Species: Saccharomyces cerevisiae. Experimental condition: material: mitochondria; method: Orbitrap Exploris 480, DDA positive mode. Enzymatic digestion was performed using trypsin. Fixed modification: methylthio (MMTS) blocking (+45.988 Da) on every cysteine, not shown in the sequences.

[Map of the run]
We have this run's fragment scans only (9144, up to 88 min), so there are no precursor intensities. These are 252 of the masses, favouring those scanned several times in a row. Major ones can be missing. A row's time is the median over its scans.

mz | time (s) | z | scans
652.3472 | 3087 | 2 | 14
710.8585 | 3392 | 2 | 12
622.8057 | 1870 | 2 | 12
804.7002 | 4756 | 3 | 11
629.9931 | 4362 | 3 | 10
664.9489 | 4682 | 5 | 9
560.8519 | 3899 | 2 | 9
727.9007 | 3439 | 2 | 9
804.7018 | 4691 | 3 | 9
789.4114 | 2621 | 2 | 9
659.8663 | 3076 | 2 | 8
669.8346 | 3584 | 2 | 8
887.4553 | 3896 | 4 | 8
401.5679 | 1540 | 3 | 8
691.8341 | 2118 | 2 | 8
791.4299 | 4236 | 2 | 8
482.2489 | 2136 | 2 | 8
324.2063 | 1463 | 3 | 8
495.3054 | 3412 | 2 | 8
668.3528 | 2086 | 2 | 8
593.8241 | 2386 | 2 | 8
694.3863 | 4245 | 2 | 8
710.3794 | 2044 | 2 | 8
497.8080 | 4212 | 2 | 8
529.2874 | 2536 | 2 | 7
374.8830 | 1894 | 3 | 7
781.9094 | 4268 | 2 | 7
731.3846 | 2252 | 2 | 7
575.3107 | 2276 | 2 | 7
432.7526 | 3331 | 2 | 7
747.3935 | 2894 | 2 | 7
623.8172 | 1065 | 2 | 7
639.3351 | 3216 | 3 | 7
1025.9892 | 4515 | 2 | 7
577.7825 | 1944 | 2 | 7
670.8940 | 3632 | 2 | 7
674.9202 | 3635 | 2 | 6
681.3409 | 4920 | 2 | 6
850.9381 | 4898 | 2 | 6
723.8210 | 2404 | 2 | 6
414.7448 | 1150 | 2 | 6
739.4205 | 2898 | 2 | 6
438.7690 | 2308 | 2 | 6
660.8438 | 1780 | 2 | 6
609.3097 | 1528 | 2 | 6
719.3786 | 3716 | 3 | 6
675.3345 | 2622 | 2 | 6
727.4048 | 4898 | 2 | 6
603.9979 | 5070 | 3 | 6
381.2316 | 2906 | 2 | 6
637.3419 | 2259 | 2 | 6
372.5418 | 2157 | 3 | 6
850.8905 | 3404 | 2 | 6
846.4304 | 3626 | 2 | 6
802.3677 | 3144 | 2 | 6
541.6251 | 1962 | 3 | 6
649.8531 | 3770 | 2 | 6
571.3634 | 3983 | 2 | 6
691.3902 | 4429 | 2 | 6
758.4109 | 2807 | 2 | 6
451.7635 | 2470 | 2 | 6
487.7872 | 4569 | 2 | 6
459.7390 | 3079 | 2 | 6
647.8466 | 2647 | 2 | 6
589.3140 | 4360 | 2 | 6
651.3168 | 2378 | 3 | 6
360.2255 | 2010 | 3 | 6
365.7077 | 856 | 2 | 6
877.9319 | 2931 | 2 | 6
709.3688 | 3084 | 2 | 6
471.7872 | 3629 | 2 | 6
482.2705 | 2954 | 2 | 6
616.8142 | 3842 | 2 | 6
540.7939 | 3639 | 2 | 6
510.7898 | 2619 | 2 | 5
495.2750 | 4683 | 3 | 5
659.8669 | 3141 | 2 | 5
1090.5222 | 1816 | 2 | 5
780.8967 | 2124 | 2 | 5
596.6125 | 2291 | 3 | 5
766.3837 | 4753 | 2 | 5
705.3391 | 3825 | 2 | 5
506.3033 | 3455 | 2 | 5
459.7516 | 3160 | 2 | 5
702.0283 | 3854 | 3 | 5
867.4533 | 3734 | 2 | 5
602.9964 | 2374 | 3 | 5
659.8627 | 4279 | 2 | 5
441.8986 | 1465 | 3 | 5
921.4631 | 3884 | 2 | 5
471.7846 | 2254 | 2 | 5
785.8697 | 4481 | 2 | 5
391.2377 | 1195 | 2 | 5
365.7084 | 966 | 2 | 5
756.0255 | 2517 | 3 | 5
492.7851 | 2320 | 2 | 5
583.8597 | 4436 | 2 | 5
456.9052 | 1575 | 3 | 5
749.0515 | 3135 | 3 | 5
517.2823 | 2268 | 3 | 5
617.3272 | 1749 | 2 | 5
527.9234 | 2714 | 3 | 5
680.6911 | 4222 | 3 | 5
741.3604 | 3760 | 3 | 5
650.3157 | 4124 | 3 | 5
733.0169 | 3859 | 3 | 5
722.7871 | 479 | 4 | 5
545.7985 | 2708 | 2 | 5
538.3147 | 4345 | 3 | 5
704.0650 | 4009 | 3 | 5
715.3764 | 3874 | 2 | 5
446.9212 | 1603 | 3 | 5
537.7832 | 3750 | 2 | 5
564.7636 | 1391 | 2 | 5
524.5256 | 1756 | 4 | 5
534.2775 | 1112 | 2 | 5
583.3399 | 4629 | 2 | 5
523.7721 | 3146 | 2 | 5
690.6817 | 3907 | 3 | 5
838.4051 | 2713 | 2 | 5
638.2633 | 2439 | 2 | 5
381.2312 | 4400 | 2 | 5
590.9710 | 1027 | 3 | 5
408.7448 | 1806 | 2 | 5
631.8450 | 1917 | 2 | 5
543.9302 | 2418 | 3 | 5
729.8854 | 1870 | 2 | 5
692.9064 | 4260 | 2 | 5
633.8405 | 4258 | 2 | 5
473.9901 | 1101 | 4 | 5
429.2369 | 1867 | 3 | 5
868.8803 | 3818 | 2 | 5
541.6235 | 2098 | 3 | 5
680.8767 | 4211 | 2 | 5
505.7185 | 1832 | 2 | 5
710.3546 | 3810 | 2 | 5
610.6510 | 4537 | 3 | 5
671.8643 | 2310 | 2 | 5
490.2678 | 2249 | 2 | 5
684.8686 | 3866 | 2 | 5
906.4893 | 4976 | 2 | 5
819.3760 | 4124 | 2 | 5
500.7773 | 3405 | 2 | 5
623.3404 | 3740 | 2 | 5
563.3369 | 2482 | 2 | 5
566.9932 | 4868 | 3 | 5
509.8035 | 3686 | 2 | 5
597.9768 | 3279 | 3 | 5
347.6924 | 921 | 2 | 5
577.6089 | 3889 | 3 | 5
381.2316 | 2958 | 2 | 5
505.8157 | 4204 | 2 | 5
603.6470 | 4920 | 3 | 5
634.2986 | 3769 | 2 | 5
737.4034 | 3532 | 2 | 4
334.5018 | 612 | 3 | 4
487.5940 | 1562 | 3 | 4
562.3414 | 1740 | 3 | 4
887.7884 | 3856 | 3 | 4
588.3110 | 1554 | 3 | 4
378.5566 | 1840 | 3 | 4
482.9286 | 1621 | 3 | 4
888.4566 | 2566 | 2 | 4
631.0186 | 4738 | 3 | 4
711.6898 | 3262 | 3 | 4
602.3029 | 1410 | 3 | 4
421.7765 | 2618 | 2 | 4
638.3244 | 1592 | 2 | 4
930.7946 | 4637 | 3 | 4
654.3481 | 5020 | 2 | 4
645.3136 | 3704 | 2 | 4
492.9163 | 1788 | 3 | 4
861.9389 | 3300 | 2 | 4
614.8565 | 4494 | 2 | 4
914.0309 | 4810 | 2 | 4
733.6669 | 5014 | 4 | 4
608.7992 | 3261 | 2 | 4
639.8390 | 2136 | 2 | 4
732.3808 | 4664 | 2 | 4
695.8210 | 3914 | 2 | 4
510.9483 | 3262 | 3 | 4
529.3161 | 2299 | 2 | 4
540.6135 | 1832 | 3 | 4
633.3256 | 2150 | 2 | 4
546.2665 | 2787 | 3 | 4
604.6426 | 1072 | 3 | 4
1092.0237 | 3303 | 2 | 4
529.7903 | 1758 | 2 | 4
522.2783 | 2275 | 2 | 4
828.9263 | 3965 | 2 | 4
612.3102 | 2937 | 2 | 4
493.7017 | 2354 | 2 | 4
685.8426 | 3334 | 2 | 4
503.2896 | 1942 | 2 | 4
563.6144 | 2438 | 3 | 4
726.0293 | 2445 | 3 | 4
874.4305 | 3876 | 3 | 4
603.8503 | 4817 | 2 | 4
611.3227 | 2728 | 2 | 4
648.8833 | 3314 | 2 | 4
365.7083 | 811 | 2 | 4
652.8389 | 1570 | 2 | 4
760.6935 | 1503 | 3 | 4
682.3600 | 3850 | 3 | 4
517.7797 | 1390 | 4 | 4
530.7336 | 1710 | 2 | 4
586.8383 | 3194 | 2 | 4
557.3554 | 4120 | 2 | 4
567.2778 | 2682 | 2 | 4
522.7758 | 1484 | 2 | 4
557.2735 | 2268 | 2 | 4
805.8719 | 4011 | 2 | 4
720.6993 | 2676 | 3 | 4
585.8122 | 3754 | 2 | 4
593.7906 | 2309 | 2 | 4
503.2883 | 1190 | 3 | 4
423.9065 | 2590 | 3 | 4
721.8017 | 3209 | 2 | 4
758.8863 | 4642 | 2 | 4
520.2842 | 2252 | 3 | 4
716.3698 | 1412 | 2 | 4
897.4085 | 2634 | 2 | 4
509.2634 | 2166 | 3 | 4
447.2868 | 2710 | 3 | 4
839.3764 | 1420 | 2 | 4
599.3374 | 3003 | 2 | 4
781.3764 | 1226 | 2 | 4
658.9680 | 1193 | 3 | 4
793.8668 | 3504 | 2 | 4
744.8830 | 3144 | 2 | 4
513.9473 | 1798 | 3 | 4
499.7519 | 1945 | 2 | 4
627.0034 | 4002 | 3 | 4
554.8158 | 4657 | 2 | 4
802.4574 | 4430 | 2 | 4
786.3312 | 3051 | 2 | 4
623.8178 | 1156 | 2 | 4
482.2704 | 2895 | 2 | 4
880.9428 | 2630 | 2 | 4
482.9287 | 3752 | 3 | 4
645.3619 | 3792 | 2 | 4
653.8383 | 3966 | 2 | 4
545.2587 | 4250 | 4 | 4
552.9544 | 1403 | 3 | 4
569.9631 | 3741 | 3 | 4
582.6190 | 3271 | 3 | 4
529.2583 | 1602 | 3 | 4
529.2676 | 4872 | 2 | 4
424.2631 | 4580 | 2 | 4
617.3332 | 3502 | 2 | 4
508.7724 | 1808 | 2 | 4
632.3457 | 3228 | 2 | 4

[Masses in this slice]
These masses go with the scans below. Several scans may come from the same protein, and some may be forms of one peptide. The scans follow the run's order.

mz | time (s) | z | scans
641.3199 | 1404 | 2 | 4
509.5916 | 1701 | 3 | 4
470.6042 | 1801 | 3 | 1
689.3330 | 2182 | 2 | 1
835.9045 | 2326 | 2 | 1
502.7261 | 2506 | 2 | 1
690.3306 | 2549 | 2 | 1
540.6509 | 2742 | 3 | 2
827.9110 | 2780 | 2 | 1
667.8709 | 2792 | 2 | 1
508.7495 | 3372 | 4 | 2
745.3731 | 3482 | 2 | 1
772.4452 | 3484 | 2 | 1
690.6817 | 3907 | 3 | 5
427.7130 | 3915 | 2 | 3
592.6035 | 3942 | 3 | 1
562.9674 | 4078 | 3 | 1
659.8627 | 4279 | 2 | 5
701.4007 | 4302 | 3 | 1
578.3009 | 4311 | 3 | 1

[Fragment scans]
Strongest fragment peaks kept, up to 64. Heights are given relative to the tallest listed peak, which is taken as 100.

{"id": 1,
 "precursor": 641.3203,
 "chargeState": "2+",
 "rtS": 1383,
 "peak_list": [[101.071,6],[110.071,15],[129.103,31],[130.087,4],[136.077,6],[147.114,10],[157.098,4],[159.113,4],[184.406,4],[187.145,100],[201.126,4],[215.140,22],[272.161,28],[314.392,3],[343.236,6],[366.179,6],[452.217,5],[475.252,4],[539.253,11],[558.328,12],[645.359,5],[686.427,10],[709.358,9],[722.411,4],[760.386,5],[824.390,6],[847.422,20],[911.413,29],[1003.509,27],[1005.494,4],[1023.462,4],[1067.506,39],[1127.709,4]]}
Best candidate: TIGVSDGISM[Oxidation]GTK [firm, 99%]
Protein: Dihydroxy-acid dehydratase, mitochondrial (ILV3, P39522)
Interpreted peaks: 129.103: y1-H2O, 130.087: y1-NH3, 147.114: y1, 157.098: int(GV), 187.145: a2, 201.126: int(IS), 215.140: b2, 272.161: b3, 452.217: y4, 475.252: y5-CH4SO, 539.253: y5, 645.359: y7-CH4SO, 709.358: y7, 760.386: y8-CH4SO, 824.390: y8, 847.422: y9-CH4SO, 911.413: y9, 1003.509: y11-CH4SO, 1067.506: y11

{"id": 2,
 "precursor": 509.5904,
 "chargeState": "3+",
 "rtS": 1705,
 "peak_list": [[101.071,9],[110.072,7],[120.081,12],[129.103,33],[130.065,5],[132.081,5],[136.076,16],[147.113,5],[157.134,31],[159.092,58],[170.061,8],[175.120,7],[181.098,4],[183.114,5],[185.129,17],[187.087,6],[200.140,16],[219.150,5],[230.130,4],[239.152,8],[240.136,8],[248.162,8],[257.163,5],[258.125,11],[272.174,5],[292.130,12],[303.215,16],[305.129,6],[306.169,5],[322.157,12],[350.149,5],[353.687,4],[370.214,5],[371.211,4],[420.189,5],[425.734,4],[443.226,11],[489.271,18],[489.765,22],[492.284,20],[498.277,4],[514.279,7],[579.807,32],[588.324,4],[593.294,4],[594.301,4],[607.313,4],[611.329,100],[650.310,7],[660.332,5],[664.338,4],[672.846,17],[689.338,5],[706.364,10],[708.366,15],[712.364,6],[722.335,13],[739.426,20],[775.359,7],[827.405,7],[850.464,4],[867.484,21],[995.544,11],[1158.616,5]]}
Best candidate: LIHNNNVDDPFTK [good, 90%]
Protein: Nicotinamide riboside kinase (NRK1, P53915)
Interpreted peaks: 110.072: imm. H, 120.081: imm. F, 129.103: y1-H2O, 147.113: y1, 248.162: y2, 353.687: b6++, 492.284: y4, 607.313: y5, 689.338: b6-NH3, 706.364: b6, 722.335: y6

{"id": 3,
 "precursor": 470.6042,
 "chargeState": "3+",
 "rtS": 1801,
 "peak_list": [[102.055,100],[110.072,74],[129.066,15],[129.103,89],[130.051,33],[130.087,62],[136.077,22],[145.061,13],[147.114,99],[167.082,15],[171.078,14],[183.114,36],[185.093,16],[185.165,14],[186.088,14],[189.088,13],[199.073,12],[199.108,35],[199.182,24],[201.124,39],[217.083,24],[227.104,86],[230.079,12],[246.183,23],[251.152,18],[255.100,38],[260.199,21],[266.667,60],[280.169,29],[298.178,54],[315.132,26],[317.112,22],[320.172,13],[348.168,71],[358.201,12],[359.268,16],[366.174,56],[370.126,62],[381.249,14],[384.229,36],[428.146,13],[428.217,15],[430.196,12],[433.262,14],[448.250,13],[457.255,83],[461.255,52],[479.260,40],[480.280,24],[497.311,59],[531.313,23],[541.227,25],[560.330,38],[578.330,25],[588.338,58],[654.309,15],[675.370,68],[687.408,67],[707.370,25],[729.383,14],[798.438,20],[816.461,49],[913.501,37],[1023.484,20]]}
Best candidate: KAPSLPEGQEIIK [firm, 99%]
Protein: Dihydroxy-acid dehydratase, mitochondrial (ILV3, P39522)
Interpreted peaks: 102.055: imm. E, 129.103: y1-H2O, 130.087: y1-NH3, 147.114: y1, 183.114: b2-NH3, 260.199: y2, 280.169: b3-NH3, 298.178: int(PSL), 315.132: int(EGQ), 384.229: b4, 428.217: int(GQEI), 448.250: y8-H2O++, 457.255: y8++, 480.280: b5-NH3, 497.311: b5, 541.227: int(PEGQE), 654.309: int(PEGQEI), 687.408: y6, 798.438: y7-H2O, 913.501: y8

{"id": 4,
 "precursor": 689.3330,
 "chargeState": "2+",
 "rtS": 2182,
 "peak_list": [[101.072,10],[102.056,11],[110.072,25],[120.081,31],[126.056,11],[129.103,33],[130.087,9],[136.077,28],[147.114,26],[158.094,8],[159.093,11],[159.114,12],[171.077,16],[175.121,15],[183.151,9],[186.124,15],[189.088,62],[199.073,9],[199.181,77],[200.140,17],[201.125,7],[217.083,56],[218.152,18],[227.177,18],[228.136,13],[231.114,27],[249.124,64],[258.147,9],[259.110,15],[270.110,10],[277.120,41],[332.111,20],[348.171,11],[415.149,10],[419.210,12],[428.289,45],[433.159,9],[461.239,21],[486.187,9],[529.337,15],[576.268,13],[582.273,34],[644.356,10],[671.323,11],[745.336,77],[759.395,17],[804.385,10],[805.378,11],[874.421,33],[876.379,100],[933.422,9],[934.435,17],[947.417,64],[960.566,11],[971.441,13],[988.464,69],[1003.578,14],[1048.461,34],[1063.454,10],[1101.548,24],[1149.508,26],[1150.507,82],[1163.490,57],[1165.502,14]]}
Best candidate: EFINDDDTPIAK [firm, 99%]
Protein: Nicotinamide riboside kinase (NRK1, P53915)
Interpreted peaks: 102.056: a1, 120.081: imm. F, 129.103: y1-H2O, 130.087: y1-NH3, 147.114: y1, 200.140: y2-H2O, 201.125: y2-NH3, 218.152: y2, 249.124: a2, 259.110: b2-H2O, 277.120: b2, 332.111: int(DDT), 428.289: y4, 529.337: y5, 759.395: y7, 874.421: y8, 971.441: y9-NH3, 988.464: y9, 1101.548: y10

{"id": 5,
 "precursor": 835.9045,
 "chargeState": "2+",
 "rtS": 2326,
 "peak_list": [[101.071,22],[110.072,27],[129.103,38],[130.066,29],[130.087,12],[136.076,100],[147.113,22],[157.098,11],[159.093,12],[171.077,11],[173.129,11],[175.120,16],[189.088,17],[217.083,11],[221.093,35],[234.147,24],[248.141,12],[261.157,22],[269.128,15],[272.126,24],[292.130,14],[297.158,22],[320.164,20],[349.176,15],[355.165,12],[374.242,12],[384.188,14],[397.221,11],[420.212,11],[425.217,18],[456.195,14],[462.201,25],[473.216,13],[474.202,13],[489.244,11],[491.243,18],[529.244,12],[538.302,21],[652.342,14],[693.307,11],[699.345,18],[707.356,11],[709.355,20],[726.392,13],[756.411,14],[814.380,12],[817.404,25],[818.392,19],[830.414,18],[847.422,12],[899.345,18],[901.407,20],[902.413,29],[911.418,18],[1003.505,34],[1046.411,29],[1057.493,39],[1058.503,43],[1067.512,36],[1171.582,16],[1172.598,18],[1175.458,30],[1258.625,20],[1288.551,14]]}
Compared with scan 1, the neutral mass is about 389.17 Da heavier. Shared peaks include that scan's y1, y7, y9 and y11.
Best candidate: QFNTIGVSDGISM[Oxidation]GTK [good, 85%]
Protein: Dihydroxy-acid dehydratase, mitochondrial (ILV3, P39522)
Interpreted peaks: 101.071: a1, 129.103: y1-H2O, 130.087: y1-NH3, 147.113: y1, 248.141: a2, 473.216: b4-H2O, 474.202: b4-NH3, 652.342: y6, 709.355: y7, 830.414: b8-NH3, 847.422: b8, 911.418: y9, 1003.505: y11-CH4SO, 1067.512: y11

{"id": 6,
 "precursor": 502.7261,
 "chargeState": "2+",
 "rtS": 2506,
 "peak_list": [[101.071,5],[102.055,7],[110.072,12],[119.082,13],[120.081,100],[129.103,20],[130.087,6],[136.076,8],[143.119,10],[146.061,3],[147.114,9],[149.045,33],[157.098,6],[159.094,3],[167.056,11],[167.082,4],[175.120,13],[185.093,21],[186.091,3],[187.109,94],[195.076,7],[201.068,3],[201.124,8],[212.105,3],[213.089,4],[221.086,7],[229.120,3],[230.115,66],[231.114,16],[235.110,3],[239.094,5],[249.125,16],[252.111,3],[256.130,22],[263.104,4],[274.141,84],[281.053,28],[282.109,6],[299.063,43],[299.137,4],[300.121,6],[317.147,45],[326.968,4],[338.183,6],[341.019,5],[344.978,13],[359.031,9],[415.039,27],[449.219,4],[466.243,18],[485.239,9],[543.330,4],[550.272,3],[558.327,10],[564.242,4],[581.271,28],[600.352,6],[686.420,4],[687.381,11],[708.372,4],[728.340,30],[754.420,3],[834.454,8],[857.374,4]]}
Best candidate: EFFDQYR [firm, 99%]
Protein: Alanine aminotransferase, mitochondrial (ALT1, P52893)
Interpreted peaks: 101.071: imm. Q, 102.055: a1, 120.081: imm. F, 136.076: imm. Y, 175.120: y1, 249.125: a2, 338.183: y2, 449.219: y3-NH3, 466.243: y3, 564.242: y4-NH3, 581.271: y4, 728.340: y5

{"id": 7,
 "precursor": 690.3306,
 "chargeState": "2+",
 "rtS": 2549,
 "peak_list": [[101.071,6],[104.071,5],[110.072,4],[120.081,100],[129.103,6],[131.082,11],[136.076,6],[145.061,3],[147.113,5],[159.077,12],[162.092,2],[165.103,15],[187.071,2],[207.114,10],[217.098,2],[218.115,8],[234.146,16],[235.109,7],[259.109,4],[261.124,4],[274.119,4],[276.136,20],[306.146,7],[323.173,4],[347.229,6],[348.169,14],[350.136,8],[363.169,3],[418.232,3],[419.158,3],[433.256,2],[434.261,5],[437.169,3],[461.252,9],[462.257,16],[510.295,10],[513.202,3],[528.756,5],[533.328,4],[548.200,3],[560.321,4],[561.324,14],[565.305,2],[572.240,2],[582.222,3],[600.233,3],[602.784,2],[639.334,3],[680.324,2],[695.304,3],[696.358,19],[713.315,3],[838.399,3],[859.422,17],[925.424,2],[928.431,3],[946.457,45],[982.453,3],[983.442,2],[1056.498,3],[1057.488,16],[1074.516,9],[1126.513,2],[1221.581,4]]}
Best candidate: SAFQSYGEYISK [firm, 99%]
Protein: Dihydroxy-acid dehydratase, mitochondrial (ILV3, P39522)
Interpreted peaks: 101.071: imm. Q, 120.081: imm. F, 129.103: y1-H2O, 131.082: a2, 136.076: imm. Y, 147.113: y1, 159.077: b2, 187.071: int(GE), 234.146: y2, 276.136: int(FQ), 306.146: b3, 347.229: y3, 350.136: int(YGE), 363.169: int(FQS), 437.169: int(SYGE), 510.295: y4, 513.202: int(YGEY), 528.756: y9-H2O++, 602.784: y10-NH3++, 639.334: y5, 696.358: y6, 859.422: y7, 946.457: y8, 1056.498: y9-H2O, 1057.488: y9-NH3, 1074.516: y9, 1221.581: y10

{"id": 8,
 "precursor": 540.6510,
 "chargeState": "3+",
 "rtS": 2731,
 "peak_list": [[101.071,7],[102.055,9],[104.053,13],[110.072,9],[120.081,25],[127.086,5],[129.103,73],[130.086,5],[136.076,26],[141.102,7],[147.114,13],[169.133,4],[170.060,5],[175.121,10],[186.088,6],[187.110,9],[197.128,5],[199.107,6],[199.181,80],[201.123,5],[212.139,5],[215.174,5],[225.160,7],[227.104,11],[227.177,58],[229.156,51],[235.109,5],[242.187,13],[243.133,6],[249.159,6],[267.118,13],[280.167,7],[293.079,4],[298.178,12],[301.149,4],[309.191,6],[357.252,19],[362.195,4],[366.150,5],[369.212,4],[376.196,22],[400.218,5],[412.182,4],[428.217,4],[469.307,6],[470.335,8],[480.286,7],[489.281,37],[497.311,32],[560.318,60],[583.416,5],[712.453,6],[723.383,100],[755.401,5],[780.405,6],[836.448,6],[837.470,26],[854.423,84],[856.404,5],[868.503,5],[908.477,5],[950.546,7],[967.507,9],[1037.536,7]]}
Against scan 3, this peptide measures about 210.14 Da heavier. Shared peaks include scan 3's b5. Shifted by that mass: that scan's y1 to 357.252 (y3 here), y2 to 470.335 (y4 here).
Best candidate: KAPSLPEGQEIIKPL [good, 90%]
Protein: Dihydroxy-acid dehydratase, mitochondrial (ILV3, P39522)
Interpreted peaks: 101.071: imm. Q, 102.055: imm. E, 229.156: y2, 249.159: b5++, 280.167: b3-NH3, 357.252: y3, 470.335: y4, 480.286: b5-NH3, 497.311: b5, 583.416: y5, 1037.536: b10

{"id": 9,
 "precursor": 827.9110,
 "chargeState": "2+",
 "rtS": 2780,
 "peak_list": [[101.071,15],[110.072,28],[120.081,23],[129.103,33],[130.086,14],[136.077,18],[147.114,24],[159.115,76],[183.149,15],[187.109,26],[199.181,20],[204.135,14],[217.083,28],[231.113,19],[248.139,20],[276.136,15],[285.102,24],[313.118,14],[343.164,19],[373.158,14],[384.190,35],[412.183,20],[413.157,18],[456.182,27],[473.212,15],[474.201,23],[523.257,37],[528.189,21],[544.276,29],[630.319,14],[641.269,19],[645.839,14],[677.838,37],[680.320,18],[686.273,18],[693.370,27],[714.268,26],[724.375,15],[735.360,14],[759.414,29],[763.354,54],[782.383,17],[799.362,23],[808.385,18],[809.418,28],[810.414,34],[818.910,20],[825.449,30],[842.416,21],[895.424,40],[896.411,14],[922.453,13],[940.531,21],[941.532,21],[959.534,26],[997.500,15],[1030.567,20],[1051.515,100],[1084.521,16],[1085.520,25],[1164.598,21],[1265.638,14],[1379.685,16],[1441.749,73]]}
Against scan 5, this peptide measures about 15.99 Da lighter. Recurring here: scan 5's y1. Shifted by that mass: that scan's y7 to 693.370, y9 to 895.424, y11 to 1051.515.
Best candidate: QFNTIGVSDGISMGTK [firm, 98%]
Protein: Dihydroxy-acid dehydratase, mitochondrial (ILV3, P39522)
Interpreted peaks: 101.071: a1, 120.081: imm. F, 129.103: y1-H2O, 130.086: y1-NH3, 147.114: y1, 248.139: a2, 276.136: b2, 473.212: b4-H2O, 474.201: b4-NH3, 523.257: y5, 693.370: y7, 808.385: y8, 818.910: p-H2O++, 895.424: y9, 1051.515: y11, 1164.598: y12, 1265.638: y13, 1379.685: y14

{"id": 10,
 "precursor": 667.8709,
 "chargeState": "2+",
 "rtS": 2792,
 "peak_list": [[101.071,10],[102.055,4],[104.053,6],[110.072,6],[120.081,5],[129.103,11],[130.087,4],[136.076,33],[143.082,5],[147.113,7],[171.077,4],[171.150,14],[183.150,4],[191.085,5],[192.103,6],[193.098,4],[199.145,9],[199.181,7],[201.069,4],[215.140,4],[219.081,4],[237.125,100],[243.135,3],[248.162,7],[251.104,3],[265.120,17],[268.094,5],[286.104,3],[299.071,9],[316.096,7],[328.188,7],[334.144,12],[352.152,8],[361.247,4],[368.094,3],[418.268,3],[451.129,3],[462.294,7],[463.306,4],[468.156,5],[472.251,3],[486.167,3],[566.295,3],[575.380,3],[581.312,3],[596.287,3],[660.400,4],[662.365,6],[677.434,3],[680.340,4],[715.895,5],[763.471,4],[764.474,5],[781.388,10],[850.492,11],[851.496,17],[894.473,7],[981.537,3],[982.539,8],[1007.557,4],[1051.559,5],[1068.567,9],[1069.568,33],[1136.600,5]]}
Best candidate: VVELLTNGTNFK [good, 90%]
Protein: Glycerol-3-phosphate O-acyltransferase 2 (GPT2, P36148)
Interpreted peaks: 102.055: imm. E, 120.081: imm. F, 129.103: y1-H2O, 130.087: y1-NH3, 147.113: y1, 171.150: a2, 199.145: b2, 328.188: b3, 566.295: y5, 680.340: y6, 781.388: y7, 894.473: y8, 1007.557: y9, 1136.600: y10

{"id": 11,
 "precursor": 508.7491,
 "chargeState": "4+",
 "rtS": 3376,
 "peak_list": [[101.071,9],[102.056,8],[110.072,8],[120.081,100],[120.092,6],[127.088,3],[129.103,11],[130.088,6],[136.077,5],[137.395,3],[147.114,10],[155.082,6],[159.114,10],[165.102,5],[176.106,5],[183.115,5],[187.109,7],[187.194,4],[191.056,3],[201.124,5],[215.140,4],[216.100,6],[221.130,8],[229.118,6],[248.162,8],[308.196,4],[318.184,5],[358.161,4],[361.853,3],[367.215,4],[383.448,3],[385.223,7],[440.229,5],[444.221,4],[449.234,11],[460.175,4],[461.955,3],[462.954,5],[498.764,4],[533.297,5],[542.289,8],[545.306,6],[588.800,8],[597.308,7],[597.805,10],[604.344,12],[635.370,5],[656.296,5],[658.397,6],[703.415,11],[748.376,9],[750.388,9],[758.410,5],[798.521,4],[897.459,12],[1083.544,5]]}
Best candidate: IDNTETFQSVFDHLHTK [firm, 99%]
Protein: Glycerol-3-phosphate O-acyltransferase 2 (GPT2, P36148)
Interpreted peaks: 101.071: imm. Q, 102.056: imm. E, 110.072: imm. H, 120.081: imm. F, 129.103: y1-H2O, 130.088: y1-NH3, 147.114: y1, 159.114: int(SV-CO), 187.109: int(SV), 201.124: a2, 216.100: int(NT), 229.118: b2, 248.162: y2, 318.184: y5++, 361.853: y9+++, 367.215: y3-H2O, 385.223: y3, 440.229: y7-H2O++, 449.234: y7++, 498.764: y8++, 542.289: y9++, 597.308: y10-H2O++, 597.805: y10-NH3++, 635.370: y5, 656.296: b6-H2O, 750.388: y6, 897.459: y7, 1083.544: y9

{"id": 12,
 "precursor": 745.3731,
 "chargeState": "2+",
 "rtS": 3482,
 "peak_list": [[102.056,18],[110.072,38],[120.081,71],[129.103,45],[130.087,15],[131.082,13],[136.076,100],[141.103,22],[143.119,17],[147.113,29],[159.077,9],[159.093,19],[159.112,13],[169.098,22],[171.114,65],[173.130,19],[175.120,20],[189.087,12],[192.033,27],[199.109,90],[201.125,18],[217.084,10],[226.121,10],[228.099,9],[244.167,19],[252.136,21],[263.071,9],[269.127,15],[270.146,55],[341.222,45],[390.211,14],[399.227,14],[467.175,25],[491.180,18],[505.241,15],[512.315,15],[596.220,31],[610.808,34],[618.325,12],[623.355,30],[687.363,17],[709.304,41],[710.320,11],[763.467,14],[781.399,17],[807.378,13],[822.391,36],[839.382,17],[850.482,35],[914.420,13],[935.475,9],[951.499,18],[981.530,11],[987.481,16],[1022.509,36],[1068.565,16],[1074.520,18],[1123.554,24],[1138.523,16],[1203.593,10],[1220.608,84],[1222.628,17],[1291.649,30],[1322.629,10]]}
Best candidate: TPAPTSLIIEGCNK [firm, 99%]
Protein: Large ribosomal subunit protein uL6m (MRPL6, P32904)
Interpreted peaks: 102.056: imm. E, 129.103: y1-H2O, 130.087: y1-NH3, 147.113: y1, 171.114: a2, 199.109: b2, 252.136: b3-H2O, 270.146: b3, 399.227: int(PTSL), 467.175: y4, 512.315: int(PTSLI), 596.220: y5, 610.808: y11++, 709.304: y6, 822.391: y7, 935.475: y8, 1022.509: y9, 1123.554: y10, 1220.608: y11, 1291.649: y12

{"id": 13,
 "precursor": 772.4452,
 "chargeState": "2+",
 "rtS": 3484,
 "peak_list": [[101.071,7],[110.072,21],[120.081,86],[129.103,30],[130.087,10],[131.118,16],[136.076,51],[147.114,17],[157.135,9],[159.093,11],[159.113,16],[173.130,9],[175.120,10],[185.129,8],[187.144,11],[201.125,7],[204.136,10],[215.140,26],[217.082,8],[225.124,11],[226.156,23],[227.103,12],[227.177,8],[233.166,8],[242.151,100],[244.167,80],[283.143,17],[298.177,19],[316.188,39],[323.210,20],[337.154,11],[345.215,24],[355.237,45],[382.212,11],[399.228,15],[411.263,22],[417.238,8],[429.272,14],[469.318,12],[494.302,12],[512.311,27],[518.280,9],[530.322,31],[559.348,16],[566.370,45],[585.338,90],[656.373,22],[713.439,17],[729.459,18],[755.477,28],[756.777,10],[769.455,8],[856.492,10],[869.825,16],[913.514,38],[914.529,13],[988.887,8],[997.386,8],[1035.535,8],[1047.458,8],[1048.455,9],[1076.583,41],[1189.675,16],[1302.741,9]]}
Best candidate: LQILYGSLAPGGAVGK [firm, 99%]
Protein: Dihydroxy-acid dehydratase, mitochondrial (ILV3, P39522)
Interpreted peaks: 101.071: imm. Q, 129.103: y1-H2O, 130.087: y1-NH3, 136.076: imm. Y, 147.114: y1, 204.136: y2, 225.124: b2-NH3, 242.151: b2, 283.143: int(APGG), 355.237: b3, 382.212: int(PGGAV), 585.338: y7, 656.373: y8, 769.455: y9, 856.492: y10, 913.514: y11, 1076.583: y12, 1189.675: y13, 1302.741: y14

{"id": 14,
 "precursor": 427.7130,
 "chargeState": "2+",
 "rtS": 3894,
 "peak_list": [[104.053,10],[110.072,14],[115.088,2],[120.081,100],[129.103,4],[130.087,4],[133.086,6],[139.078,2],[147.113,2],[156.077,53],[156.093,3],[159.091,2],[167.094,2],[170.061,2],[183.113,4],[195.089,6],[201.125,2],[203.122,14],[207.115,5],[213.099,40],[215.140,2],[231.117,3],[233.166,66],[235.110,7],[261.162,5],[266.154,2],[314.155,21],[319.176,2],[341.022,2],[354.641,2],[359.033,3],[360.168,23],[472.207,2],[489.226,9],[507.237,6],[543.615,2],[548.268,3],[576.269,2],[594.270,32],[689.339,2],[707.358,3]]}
Best candidate: FISFFGH [firm, 99%]
Protein: Glycerol-3-phosphate O-acyltransferase 2 (GPT2, P36148)
Interpreted peaks: 110.072: imm. H, 120.081: imm. F, 156.077: y1, 183.113: int(IS-H2O), 195.089: y2-H2O, 201.125: int(IS), 207.115: int(SF-CO), 213.099: y2, 233.166: a2, 235.110: int(SF), 261.162: b2, 360.168: y3, 489.226: y4-H2O, 507.237: y4, 594.270: y5, 689.339: y6-H2O, 707.358: y6

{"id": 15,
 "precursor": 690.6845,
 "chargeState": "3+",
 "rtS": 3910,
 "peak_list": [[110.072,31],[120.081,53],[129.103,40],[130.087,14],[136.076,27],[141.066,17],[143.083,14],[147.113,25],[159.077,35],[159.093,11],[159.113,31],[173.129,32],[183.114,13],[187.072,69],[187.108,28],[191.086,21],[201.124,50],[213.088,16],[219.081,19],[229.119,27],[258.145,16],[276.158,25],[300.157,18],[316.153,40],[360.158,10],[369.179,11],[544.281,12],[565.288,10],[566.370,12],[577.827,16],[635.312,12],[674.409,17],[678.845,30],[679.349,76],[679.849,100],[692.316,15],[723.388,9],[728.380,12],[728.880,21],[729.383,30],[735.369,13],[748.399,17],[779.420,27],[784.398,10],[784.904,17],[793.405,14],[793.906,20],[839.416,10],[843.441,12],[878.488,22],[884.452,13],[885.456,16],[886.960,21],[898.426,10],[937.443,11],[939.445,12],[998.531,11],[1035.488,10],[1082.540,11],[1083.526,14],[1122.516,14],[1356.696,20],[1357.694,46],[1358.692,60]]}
Best candidate: GELSVEVPDFLHLDKDEK [good, 90%]
Protein: Large ribosomal subunit protein uL6m (MRPL6, P32904)
Interpreted peaks: 110.072: imm. H, 120.081: imm. F, 129.103: y1-H2O, 130.087: y1-NH3, 147.113: y1, 159.077: a2, 187.072: b2, 258.145: y2-H2O, 276.158: y2, 300.157: b3, 316.153: int(SVE), 360.158: int(PDF), 369.179: b4-H2O, 678.845: y11++, 723.388: int(PDFLHL), 728.380: y12++, 729.383: y6-H2O, 784.398: y13-NH3++, 784.904: y13-NH3++ 13C, 793.405: b8-H2O, 884.452: y7, 1356.696: y11

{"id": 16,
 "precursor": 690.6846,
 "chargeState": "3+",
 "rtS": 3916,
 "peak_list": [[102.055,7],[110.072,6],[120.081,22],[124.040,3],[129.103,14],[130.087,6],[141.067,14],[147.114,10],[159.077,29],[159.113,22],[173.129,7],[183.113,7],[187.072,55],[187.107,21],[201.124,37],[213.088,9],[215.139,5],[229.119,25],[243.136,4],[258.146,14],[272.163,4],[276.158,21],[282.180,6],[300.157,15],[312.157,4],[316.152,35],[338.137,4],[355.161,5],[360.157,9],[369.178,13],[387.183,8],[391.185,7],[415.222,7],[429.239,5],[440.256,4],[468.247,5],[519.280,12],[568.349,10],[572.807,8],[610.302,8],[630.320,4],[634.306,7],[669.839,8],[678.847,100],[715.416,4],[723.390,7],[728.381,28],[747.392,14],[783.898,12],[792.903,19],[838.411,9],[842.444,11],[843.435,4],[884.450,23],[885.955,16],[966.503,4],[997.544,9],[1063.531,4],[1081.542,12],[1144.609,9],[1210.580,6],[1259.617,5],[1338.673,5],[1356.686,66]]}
Same precursor as scan 15 and at about the same time. Recurring here: that scan's b2, b3, y1, y2, y7, y11, y11++ and y12++.
Best candidate: GELSVEVPDFLHLDKDEK [firm, 99%]
Protein: Large ribosomal subunit protein uL6m (MRPL6, P32904)
Interpreted peaks: 102.055: imm. E, 110.072: imm. H, 120.081: imm. F, 129.103: y1-H2O, 130.087: y1-NH3, 147.114: y1, 159.077: a2, 159.113: int(SV-CO), 173.129: int(LS-CO), 183.113: int(LS-H2O), 187.072: b2, 187.107: int(SV), 201.124: int(LS), 213.088: int(PD), 215.139: int(EL-CO), 229.119: int(VE), 243.136: int(EL), 258.146: y2-H2O, 272.163: a3, 276.158: y2, 300.157: b3, 312.157: int(VPD), 316.152: int(SVE), 360.157: int(PDF), 369.178: b4-H2O, 391.185: y3, 415.222: int(SVEV), 429.239: int(ELSV), 468.247: b5-H2O, 519.280: y4, 572.807: y9++, 610.302: int(PDFLH), 630.320: y10++, 634.306: y5, 669.839: y11-H2O++, 678.847: y11++, 723.390: int(PDFLHL), 728.381: y12++, 747.392: y6, 783.898: y13-H2O++, 792.903: y13++, 842.444: y14++, 884.450: y7, 885.955: y15++, 997.544: y8, 1144.609: y9, 1338.673: y11-H2O, 1356.686: y11

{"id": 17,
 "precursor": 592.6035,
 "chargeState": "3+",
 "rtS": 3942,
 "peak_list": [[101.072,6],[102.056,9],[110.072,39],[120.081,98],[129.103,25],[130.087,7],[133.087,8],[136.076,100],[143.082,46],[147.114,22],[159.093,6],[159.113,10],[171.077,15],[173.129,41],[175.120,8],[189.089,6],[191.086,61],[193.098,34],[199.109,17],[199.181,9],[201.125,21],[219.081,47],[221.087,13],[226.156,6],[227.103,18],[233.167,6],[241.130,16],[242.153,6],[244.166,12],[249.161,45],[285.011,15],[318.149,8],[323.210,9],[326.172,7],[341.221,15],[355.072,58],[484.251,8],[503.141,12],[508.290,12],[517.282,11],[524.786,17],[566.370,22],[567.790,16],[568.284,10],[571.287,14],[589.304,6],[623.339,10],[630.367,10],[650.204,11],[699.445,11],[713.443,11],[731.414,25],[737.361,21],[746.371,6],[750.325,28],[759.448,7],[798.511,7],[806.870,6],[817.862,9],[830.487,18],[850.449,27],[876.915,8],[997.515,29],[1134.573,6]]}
Best candidate: YISCEHFINDSFVR [firm, 99%]
Protein: Ribonuclease Z (TRZ1, P36159)
Interpreted peaks: 102.056: imm. E, 110.072: imm. H, 120.081: imm. F, 136.076: imm. Y, 175.120: y1, 249.161: a2, 503.141: int(SCEH), 508.290: y4, 567.790: y9++, 737.361: y6, 750.325: y12++, 806.870: y13++, 850.449: y7, 997.515: y8, 1134.573: y9

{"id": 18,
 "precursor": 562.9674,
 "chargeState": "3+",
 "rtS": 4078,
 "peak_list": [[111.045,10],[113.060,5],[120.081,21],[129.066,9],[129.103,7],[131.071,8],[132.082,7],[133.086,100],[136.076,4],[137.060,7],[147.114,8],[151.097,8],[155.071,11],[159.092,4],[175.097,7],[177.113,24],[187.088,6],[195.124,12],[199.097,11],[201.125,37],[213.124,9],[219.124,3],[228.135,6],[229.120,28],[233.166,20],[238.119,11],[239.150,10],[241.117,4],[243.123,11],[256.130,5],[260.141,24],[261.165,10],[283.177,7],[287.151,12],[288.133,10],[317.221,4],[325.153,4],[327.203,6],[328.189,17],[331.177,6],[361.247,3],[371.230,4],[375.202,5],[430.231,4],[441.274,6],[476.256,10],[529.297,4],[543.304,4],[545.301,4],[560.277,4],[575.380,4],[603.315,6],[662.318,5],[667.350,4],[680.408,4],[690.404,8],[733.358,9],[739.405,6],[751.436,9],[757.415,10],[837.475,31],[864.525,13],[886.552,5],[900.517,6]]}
Best candidate: AGVAIMALGAVAADPTMK [good, 90%]
Protein: Glycerol-3-phosphate O-acyltransferase 2 (GPT2, P36148)
Interpreted peaks: 129.066: b2, 129.103: y1-H2O, 147.114: y1, 228.135: b3, 476.256: y4, 543.304: b6, 662.318: y6, 733.358: y7, 837.475: b10-H2O

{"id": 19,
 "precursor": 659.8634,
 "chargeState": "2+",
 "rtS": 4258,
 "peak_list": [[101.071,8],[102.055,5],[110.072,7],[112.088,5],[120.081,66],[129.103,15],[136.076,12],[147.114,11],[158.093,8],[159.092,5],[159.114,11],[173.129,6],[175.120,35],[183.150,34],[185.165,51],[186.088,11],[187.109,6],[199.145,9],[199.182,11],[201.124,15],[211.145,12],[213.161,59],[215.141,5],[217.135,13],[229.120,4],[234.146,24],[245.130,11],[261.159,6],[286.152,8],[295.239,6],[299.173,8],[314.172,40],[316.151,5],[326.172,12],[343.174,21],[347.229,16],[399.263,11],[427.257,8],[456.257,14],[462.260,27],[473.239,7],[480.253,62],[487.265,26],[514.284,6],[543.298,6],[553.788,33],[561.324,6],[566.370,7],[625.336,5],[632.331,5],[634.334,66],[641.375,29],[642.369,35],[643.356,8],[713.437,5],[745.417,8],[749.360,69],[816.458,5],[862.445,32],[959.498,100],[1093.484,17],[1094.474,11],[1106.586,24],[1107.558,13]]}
Best candidate: LVFPIDFPSQR [firm, 99%]
Protein: Signal peptidase complex subunit 1 (SPC1, P46965)
Interpreted peaks: 101.071: imm. Q, 112.088: imm. R-NH3, 120.081: imm. F, 158.093: y1-NH3, 175.120: y1, 183.150: int(PI-CO), 185.165: a2, 201.124: int(ID-CO), 211.145: int(PI), 213.161: b2, 217.135: int(FP-CO), 229.120: int(ID), 245.130: int(FP), 286.152: y2-NH3, 326.172: int(PID), 473.239: int(FPID), 480.253: y8++, 487.265: y4, 553.788: y9++, 634.334: y5, 749.360: y6, 862.445: y7, 959.498: y8

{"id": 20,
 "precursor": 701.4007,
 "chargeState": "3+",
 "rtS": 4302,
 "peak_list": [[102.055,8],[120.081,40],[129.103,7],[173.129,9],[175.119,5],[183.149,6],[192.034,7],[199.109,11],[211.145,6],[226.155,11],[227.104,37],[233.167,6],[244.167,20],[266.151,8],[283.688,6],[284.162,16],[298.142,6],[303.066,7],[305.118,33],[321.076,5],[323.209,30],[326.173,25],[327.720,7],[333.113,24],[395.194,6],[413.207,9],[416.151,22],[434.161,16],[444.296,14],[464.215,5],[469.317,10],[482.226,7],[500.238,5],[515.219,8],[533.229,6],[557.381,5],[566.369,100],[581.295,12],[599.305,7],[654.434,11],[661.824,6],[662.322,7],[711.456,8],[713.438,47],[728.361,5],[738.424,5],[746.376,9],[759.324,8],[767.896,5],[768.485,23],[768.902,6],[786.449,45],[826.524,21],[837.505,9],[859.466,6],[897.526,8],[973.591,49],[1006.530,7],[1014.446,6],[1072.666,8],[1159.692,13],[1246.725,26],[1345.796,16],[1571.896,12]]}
Best candidate: GFLIGHIVPEAAEGGPIGLVR [good, 90%]
Protein: Dihydroxy-acid dehydratase, mitochondrial (ILV3, P39522)
Interpreted peaks: 102.055: imm. E, 120.081: imm. F, 175.119: y1, 327.720: y6++, 444.296: y4, 557.381: y5, 654.434: y6, 711.456: y7, 768.485: y8, 837.505: b8, 897.526: y9

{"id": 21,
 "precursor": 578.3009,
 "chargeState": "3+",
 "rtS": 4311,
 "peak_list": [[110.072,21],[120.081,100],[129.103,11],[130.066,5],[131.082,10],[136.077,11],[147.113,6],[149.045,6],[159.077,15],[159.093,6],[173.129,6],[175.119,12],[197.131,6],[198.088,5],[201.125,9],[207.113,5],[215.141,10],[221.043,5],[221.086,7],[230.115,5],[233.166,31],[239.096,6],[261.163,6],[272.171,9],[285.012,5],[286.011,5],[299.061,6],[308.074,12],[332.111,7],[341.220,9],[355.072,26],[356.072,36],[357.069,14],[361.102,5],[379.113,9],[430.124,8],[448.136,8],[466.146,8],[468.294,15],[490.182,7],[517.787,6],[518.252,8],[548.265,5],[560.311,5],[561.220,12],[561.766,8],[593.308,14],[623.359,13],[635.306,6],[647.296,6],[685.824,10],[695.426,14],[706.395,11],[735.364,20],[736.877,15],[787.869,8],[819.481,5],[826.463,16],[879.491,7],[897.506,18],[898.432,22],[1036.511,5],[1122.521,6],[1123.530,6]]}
Best candidate: FISFFGHAMGGIPVPR [good, 90%]
Protein: Glycerol-3-phosphate O-acyltransferase 2 (GPT2, P36148)
Interpreted peaks: 110.072: imm. H, 120.081: imm. F, 175.119: y1, 233.166: a2, 261.163: b2, 272.171: y2, 468.294: y4, 517.787: y10++, 548.265: b10++, 695.426: y7, 736.877: y14++, 826.463: y8, 897.506: y9

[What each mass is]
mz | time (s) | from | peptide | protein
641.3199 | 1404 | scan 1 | TIGVSDGISM[Oxidation]GTK | ILV3
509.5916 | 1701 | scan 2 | LIHNNNVDDPFTK | NRK1
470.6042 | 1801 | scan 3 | KAPSLPEGQEIIK | ILV3
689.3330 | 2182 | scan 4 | EFINDDDTPIAK | NRK1
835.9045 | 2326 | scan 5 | QFNTIGVSDGISM[Oxidation]GTK | ILV3
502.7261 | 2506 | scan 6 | EFFDQYR | ALT1
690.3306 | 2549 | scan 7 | SAFQSYGEYISK | ILV3
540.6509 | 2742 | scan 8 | KAPSLPEGQEIIKPL | ILV3
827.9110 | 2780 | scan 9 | QFNTIGVSDGISMGTK | ILV3
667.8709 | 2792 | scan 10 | VVELLTNGTNFK | GPT2
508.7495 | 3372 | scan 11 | IDNTETFQSVFDHLHTK | GPT2
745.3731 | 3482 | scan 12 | TPAPTSLIIEGCNK | MRPL6
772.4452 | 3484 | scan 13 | LQILYGSLAPGGAVGK | ILV3
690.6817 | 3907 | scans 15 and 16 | GELSVEVPDFLHLDKDEK | MRPL6
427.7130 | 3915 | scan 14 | FISFFGH | GPT2
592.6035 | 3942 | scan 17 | YISCEHFINDSFVR | TRZ1
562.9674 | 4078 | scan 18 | AGVAIMALGAVAADPTMK | GPT2
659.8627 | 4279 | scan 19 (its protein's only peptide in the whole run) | LVFPIDFPSQR | SPC1 (rests on one peptide)
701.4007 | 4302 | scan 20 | GFLIGHIVPEAAEGGPIGLVR | ILV3
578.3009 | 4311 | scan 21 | FISFFGHAMGGIPVPR | GPT2

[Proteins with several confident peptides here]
- Scans 1, 3, 5, 7, 8, 9, 13 and 20: 7 peptides of Dihydroxy-acid dehydratase, mitochondrial (ILV3, P39522). These scans cover residues 94-109, 189-200, 381-395, 405-420 and 505-525 of its 585 residues.
- Scans 2 and 4: 2 peptides of Nicotinamide riboside kinase (NRK1, P53915). These scans cover residues 87-99 and 214-225 of its 240 residues.
- Scans 10, 11, 14, 18 and 21: 5 peptides of Glycerol-3-phosphate O-acyltransferase 2 (GPT2, P36148). These scans cover residues 122-137, 220-231, 236-252 and 274-291 of its 743 residues.
- Scans 12, 15 and 16: 2 peptides of Large ribosomal subunit protein uL6m (MRPL6, P32904). These scans cover residues 63-80 and 162-175 of its 214 residues.